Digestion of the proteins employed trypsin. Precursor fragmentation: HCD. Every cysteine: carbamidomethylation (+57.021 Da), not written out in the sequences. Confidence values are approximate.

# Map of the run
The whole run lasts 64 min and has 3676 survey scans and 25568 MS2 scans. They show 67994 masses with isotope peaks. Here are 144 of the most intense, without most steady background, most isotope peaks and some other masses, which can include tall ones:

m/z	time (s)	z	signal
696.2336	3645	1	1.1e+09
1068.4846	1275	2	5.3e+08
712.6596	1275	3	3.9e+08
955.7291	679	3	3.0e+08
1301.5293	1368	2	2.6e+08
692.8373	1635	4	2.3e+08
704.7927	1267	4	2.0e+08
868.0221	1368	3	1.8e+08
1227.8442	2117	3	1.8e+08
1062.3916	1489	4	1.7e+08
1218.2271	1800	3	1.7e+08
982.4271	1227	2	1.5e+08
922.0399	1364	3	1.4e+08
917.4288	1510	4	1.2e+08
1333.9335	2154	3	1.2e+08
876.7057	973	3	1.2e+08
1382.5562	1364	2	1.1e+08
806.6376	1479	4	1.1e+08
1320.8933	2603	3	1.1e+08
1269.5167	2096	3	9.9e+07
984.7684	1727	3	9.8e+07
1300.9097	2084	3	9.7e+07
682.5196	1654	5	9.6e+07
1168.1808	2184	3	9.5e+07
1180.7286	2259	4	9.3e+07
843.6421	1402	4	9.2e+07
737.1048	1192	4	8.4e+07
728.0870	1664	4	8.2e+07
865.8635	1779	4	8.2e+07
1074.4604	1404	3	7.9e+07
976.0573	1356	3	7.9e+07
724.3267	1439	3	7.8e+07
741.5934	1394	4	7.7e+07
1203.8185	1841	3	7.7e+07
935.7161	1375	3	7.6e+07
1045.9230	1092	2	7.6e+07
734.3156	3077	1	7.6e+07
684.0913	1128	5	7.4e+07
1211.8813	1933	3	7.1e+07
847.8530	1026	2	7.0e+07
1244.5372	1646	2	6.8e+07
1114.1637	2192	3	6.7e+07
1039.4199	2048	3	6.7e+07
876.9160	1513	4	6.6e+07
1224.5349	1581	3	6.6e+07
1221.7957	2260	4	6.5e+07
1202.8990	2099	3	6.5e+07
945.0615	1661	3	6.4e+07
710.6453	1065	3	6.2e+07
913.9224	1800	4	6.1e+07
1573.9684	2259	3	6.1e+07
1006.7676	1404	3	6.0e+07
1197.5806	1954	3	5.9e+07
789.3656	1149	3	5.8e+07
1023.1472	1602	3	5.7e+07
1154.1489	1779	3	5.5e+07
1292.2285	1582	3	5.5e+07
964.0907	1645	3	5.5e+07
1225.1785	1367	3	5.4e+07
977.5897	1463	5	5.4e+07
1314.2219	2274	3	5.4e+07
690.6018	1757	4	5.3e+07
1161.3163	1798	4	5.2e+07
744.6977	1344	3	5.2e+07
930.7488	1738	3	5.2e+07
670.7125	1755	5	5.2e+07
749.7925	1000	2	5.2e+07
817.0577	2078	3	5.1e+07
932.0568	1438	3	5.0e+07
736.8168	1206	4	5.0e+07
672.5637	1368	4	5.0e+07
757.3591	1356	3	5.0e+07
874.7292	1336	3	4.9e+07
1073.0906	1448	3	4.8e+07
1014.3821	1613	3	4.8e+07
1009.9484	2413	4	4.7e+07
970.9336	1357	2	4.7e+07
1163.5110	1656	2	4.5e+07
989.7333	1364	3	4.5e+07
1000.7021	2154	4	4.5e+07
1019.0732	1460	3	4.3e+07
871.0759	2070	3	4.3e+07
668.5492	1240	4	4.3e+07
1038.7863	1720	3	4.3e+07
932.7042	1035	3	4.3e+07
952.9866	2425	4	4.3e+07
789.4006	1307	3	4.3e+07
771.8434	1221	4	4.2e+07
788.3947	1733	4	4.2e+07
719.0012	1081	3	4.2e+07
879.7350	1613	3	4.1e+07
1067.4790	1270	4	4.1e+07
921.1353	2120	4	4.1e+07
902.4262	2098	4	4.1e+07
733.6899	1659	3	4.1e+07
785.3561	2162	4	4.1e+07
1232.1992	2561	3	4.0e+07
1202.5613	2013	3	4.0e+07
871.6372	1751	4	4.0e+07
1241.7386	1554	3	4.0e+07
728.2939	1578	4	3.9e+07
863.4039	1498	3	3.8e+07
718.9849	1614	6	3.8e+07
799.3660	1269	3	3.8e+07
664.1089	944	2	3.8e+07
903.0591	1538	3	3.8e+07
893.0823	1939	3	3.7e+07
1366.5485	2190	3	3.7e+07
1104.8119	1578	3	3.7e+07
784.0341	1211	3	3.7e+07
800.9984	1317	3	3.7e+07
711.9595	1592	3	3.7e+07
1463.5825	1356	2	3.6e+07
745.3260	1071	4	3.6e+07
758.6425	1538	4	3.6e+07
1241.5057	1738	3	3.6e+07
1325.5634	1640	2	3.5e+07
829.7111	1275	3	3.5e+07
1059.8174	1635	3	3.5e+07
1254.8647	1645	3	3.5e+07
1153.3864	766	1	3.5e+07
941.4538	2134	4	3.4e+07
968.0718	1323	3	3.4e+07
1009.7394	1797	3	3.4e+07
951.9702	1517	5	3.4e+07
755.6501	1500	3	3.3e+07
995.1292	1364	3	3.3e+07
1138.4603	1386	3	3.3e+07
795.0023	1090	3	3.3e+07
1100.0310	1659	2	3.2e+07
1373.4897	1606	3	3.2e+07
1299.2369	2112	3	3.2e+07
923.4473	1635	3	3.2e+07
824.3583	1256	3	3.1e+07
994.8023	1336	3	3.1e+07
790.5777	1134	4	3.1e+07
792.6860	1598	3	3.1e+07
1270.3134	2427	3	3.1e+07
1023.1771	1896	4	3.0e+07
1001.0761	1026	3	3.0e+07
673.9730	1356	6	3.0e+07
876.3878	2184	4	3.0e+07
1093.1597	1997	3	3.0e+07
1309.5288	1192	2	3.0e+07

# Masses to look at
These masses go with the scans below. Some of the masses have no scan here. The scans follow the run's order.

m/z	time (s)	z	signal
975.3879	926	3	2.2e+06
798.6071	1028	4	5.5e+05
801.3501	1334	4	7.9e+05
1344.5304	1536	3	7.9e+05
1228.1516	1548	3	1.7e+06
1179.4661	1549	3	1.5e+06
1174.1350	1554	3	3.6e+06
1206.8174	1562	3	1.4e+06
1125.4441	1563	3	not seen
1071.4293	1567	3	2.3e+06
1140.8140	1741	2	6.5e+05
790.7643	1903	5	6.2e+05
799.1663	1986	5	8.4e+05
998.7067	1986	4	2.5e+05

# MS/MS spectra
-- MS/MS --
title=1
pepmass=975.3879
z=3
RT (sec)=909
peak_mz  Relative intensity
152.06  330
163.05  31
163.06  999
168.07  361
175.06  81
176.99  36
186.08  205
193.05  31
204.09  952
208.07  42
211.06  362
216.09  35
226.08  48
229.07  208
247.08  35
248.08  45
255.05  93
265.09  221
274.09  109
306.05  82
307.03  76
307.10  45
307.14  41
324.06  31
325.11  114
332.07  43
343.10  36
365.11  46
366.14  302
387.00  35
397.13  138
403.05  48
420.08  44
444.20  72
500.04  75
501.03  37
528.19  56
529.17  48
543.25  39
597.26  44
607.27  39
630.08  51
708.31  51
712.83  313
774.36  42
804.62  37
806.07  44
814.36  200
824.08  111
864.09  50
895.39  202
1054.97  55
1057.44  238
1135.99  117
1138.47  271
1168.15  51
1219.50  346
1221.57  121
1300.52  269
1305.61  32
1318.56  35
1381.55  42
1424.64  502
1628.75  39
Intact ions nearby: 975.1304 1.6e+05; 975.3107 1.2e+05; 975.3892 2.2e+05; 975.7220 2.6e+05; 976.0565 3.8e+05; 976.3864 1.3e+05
Annotated peaks: y2+ (307.14), y3+ (444.20), y4+ (607.27), y5+ (708.31), b9-H2O+ (1057.44), oxonium HexNAc-2H2O (168.07), oxonium HexNAc-H2O (186.08), oxonium HexNAc (204.09), oxonium HexHexNAc (366.14), oxonium Hex2HexNAc (528.19), Y2+++ (543.25), Y3+++ (597.26), Y1++ (712.83), Y2++ (814.36), Y3++ (895.39), Y0+ (1221.57), Y1+ (1424.64)
Leading candidate: ASQNITYHCK with an N-glycan of about 1703 Da, composition not settled (confidence 90%)

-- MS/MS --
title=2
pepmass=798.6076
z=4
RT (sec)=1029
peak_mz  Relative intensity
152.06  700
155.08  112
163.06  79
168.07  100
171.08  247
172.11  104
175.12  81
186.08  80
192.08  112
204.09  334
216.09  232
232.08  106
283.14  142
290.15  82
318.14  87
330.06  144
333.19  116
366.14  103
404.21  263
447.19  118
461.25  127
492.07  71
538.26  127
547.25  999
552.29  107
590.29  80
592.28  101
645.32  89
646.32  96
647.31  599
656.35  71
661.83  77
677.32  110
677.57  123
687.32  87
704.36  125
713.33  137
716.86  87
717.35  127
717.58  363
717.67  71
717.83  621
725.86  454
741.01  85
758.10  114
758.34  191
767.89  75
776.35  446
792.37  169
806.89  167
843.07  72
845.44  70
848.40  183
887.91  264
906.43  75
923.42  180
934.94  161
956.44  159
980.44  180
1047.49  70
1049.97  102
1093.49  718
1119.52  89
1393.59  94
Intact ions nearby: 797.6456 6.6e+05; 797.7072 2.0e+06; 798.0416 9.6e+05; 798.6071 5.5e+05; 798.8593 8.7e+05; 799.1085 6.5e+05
Annotated peaks: y1+ (175.12), y2+ (290.15), y5+ (647.31), y9+ (1093.49), y9++ (547.25), b3+ (318.14), b4+ (447.19), b19++ (1049.97)
Leading candidate: IM(ox)GESGKCQLSPTVNMPHDDTVMIEDDR (confidence 35%); else MGHNESNTRRESHSTNCFHIEIGEVSY (confidence 10%); else IMGESGKCQLSPTVNM(ox)PHDDTVMIEDDR (confidence 5%)

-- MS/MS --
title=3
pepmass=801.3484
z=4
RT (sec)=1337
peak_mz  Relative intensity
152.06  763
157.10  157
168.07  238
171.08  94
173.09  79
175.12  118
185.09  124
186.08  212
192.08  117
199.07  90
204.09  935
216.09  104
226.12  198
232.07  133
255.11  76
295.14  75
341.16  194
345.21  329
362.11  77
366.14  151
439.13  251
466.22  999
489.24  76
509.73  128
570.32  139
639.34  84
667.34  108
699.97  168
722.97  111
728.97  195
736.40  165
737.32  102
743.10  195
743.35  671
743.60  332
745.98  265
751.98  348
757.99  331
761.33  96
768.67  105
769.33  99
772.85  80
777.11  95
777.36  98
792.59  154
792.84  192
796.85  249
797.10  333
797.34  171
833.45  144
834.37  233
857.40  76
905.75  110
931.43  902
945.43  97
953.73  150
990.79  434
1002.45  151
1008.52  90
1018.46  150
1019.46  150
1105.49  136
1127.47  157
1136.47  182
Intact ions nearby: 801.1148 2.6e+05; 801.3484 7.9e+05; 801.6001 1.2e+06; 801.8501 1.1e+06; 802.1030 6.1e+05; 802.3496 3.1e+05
Annotated peaks: none
Leading candidate: no reliable match

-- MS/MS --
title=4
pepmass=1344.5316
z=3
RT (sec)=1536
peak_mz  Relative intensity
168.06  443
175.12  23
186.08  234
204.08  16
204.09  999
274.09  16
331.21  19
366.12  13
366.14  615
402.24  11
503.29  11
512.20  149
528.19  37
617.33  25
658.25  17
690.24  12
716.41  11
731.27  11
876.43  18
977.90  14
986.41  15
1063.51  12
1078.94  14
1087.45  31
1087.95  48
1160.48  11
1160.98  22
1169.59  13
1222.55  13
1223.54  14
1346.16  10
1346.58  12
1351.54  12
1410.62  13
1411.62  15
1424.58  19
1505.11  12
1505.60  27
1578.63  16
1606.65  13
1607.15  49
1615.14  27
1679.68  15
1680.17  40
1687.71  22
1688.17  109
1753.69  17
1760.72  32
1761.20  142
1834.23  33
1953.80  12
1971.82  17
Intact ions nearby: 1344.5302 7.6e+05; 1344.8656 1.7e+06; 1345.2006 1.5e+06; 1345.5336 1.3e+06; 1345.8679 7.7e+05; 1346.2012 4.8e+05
Annotated peaks: none
Leading candidate: unidentified

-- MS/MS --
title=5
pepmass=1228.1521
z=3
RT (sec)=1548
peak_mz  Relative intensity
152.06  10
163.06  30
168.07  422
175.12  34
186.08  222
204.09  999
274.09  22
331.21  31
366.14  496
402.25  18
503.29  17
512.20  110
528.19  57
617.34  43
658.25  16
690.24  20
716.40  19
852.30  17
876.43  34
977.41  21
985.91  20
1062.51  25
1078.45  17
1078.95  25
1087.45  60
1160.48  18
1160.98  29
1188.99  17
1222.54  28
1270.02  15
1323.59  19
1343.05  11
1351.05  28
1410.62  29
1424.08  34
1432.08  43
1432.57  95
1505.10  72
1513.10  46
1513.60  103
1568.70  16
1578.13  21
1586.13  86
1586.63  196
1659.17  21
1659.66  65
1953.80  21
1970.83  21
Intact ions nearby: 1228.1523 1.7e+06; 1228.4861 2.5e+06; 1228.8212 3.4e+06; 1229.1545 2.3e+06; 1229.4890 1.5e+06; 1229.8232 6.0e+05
Annotated peaks: y1+ (175.12), y3+ (331.21), y4+ (402.25), y5+ (503.29), y6+ (617.34), y7+ (716.40), y8+ (876.43), y9+ (1062.51), y10+ (1222.54), y11+ (1323.59), oxonium HexNAc-2H2O (168.07), oxonium HexNAc-H2O (186.08), oxonium HexNAc (204.09), oxonium HexHexNAc (366.14), oxonium HexHexNAcFuc (512.20), oxonium Hex2HexNAc (528.19), Y4++ (1343.05), Y5++ (1424.08)
Leading candidate: QCN(HexNAc3Hex6Fuc1)GTATCWCVNTAGVR (confidence 90%)

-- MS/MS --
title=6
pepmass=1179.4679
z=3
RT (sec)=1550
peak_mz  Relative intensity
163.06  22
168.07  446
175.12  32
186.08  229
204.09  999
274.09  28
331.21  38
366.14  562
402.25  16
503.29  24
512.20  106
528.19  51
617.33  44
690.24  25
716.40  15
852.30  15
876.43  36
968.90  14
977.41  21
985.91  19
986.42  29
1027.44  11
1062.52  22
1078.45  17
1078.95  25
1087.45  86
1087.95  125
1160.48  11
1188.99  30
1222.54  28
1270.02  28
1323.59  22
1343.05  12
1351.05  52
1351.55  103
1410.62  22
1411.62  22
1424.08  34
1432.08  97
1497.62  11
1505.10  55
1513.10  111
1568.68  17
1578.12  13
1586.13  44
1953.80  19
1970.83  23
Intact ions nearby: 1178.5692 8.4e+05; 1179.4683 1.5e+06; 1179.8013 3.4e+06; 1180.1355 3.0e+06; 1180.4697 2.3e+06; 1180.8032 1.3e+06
Annotated peaks: y1+ (175.12), y3+ (331.21), y4+ (402.25), y5+ (503.29), y6+ (617.33), y7+ (716.40), y8+ (876.43), y9+ (1062.52), y10+ (1222.54), y11+ (1323.59), oxonium HexNAc-2H2O (168.07), oxonium HexNAc-H2O (186.08), oxonium HexNAc (204.09), oxonium HexHexNAc (366.14), oxonium Hex2HexNAc (528.19), Y4++ (1343.05), Y5++ (1424.08)
Leading candidate: QCNGTATCWCVNTAGVR with an N-glycan of about 1582 Da, composition not settled (confidence 90%)

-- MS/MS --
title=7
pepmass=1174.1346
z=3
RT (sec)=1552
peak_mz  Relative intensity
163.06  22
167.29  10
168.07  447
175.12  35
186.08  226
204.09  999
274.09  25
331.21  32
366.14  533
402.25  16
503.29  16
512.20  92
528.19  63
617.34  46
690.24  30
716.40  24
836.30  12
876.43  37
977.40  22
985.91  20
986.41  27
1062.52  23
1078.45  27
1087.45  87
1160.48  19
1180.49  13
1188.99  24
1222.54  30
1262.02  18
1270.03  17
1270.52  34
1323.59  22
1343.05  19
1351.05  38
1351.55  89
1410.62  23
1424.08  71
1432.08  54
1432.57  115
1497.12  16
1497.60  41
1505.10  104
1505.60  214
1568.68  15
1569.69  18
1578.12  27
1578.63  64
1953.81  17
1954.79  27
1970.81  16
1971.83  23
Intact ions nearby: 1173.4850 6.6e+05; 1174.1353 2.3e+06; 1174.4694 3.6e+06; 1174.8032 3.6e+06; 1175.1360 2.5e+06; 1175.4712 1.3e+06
Annotated peaks: y1+ (175.12), y3+ (331.21), y4+ (402.25), y5+ (503.29), y6+ (617.34), y7+ (716.40), y8+ (876.43), y9+ (1062.52), y10+ (1222.54), y11+ (1323.59), oxonium HexNAc-2H2O (168.07), oxonium HexNAc-H2O (186.08), oxonium HexNAc (204.09), oxonium HexHexNAc (366.14), oxonium HexHexNAcFuc (512.20), oxonium Hex2HexNAc (528.19), Y3++ (1262.02), Y4++ (1343.05), Y5++ (1424.08)
Leading candidate: QCN(HexNAc3Hex5Fuc1)GTATCWCVNTAGVR (confidence 90%)

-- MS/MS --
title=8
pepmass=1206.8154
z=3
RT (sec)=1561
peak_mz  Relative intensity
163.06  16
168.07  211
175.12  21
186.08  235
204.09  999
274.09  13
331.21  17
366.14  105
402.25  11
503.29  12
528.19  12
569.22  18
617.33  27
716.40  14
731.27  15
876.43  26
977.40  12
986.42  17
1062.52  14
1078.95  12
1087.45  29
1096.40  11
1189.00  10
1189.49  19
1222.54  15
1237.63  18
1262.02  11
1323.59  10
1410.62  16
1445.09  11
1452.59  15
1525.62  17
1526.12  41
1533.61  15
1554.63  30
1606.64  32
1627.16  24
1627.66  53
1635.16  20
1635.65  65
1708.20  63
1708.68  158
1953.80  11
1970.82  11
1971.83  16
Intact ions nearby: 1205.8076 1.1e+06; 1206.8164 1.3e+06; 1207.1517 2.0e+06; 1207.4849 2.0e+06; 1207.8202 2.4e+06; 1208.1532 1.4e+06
Annotated peaks: none
Leading candidate: none found

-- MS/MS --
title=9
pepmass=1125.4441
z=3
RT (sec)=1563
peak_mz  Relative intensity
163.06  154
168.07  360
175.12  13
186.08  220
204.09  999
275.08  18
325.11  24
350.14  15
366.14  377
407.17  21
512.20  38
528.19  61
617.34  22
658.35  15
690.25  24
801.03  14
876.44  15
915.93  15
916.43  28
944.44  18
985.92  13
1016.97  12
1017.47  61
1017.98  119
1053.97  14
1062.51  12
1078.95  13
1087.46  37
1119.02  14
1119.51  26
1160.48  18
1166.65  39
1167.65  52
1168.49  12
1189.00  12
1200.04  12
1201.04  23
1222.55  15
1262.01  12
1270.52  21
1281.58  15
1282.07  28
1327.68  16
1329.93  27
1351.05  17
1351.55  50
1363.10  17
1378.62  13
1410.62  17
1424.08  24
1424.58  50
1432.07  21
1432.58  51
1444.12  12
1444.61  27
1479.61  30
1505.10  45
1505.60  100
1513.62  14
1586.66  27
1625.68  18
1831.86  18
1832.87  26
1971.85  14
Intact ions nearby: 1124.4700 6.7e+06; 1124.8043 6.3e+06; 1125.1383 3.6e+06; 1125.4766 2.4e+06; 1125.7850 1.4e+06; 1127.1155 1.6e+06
Annotated peaks: none
Leading candidate: no confident match

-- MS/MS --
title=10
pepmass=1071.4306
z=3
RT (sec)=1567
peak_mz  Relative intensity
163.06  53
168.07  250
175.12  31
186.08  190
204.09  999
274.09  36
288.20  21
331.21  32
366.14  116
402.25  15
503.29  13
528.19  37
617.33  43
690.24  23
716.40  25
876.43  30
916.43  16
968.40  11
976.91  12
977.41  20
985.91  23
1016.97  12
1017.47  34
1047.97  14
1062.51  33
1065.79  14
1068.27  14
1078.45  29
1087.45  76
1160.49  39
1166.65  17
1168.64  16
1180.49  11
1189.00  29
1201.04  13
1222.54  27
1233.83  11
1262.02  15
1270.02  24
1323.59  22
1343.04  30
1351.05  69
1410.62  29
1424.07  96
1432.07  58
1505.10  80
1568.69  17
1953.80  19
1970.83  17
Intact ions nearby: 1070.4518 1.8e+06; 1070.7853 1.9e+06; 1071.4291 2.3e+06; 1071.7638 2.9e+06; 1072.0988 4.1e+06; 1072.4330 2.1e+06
Annotated peaks: y1+ (175.12), y3+ (331.21), y4+ (402.25), y5+ (503.29), y6+ (617.33), y7+ (716.40), y8+ (876.43), y9+ (1062.51), y10+ (1222.54), y11+ (1323.59), oxonium HexNAc-2H2O (168.07), oxonium HexNAc-H2O (186.08), oxonium HexNAc (204.09), oxonium HexHexNAc (366.14), oxonium Hex2HexNAc (528.19), Y3++ (1262.02), Y4++ (1343.04), Y5++ (1424.07)
Leading candidate: QCN(HexNAc3Hex4)GTATCWCVNTAGVR (confidence 90%)

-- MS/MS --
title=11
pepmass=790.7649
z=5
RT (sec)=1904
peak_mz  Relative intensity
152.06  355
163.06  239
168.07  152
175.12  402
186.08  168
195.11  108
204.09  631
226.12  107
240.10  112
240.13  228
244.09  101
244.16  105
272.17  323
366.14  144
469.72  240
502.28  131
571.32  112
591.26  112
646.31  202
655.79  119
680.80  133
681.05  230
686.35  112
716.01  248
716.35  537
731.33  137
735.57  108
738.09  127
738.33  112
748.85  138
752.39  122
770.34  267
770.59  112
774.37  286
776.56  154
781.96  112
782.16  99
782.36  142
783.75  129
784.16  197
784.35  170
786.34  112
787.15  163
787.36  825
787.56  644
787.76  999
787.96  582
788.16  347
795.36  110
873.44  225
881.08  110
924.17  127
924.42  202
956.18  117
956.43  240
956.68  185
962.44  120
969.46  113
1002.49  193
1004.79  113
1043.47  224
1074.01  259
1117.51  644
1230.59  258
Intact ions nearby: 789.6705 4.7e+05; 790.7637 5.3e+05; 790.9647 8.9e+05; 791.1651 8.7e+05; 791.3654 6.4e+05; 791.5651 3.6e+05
Annotated peaks: y1+ (175.12), y5+ (646.31), y6+ (774.37), y7+ (873.44), y8+ (1002.49), y9+ (1117.51), y10+ (1230.59), y12++ (748.85), y16++ (969.46), y26+++ (1004.79), b6+ (686.35), b8++ (469.72), b11++ (591.26), b12++ (655.79), b2-H2O+ (240.13), parent-H2O^5 (787.15), parent-NH3^5 (787.36), int(DGA) (244.09), parent-NH3^5 iso1 (787.56), parent-NH3^5 iso2 (787.76), parent-NH3^5 iso3 (787.96)
Leading candidate: KELNSNHDGADETSEKEQQEAIEHIDEVQNEIDR (confidence 90%)

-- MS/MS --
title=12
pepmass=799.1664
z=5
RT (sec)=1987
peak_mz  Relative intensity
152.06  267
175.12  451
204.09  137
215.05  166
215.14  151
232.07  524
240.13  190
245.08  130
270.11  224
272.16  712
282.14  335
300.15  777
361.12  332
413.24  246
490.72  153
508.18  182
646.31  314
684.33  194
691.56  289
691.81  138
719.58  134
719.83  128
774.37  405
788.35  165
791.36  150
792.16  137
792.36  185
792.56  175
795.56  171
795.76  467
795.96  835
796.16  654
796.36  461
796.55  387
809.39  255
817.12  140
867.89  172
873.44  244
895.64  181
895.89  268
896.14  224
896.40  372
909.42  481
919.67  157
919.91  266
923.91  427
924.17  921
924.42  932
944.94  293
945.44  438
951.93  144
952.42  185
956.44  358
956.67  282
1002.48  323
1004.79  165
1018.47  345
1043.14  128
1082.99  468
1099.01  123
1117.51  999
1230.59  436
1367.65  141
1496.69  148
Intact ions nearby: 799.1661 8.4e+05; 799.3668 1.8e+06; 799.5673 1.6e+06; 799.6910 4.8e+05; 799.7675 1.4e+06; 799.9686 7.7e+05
Compared with scan 11, the neutral mass is about 42.01 Da heavier. Shared peaks include scan 11's y1+, y5+, y6+, y7+, y8+, y9+, y10+ and y26+++. Moved by the same mass, divided by the ion's charge: scan 11's b8++ to 490.72.
Annotated peaks: y1+ (175.12), y5+ (646.31), y6+ (774.37), y7+ (873.44), y8+ (1002.48), y9+ (1117.51), y10+ (1230.59), y11+ (1367.65), y11++ (684.33), y12+ (1496.69), y26+++ (1004.79), y27+++ (1043.14), b2+ (300.15), b3+ (413.24), b8++ (490.72), b2-H2O+ (282.14), a2+ (272.16), parent-H2O^5 (795.56), parent-NH3^5 (795.76), parent-NH3^5 iso1 (795.96), parent-NH3^5 iso2 (796.16), parent-NH3^5 iso3 (796.36)
Leading candidate: (ac)-KELNSNHDGADETSEKEQQEAIEHIDEVQNEIDR (confidence 90%)

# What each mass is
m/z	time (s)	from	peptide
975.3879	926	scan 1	ASQNITYHCK with an N-glycan of about 1703 Da, composition not settled
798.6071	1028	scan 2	IM(ox)GESGKCQLSPTVNMPHDDTVMIEDDR (only a guess)
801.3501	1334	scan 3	unknown
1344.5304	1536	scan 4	unknown
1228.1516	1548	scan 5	QCN(HexNAc3Hex6Fuc1)GTATCWCVNTAGVR
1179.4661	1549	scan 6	QCNGTATCWCVNTAGVR plus an N-glycan near 1582 Da; its composition is open
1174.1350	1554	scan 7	QCN(HexNAc3Hex5Fuc1)GTATCWCVNTAGVR
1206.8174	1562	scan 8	unknown
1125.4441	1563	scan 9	unknown
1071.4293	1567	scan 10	QCN(HexNAc3Hex4)GTATCWCVNTAGVR
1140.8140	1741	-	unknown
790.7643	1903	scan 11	KELNSNHDGADETSEKEQQEAIEHIDEVQNEIDR
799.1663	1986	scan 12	(ac)-KELNSNHDGADETSEKEQQEAIEHIDEVQNEIDR
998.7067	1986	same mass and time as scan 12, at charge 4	(ac)-KELNSNHDGADETSEKEQQEAIEHIDEVQNEIDR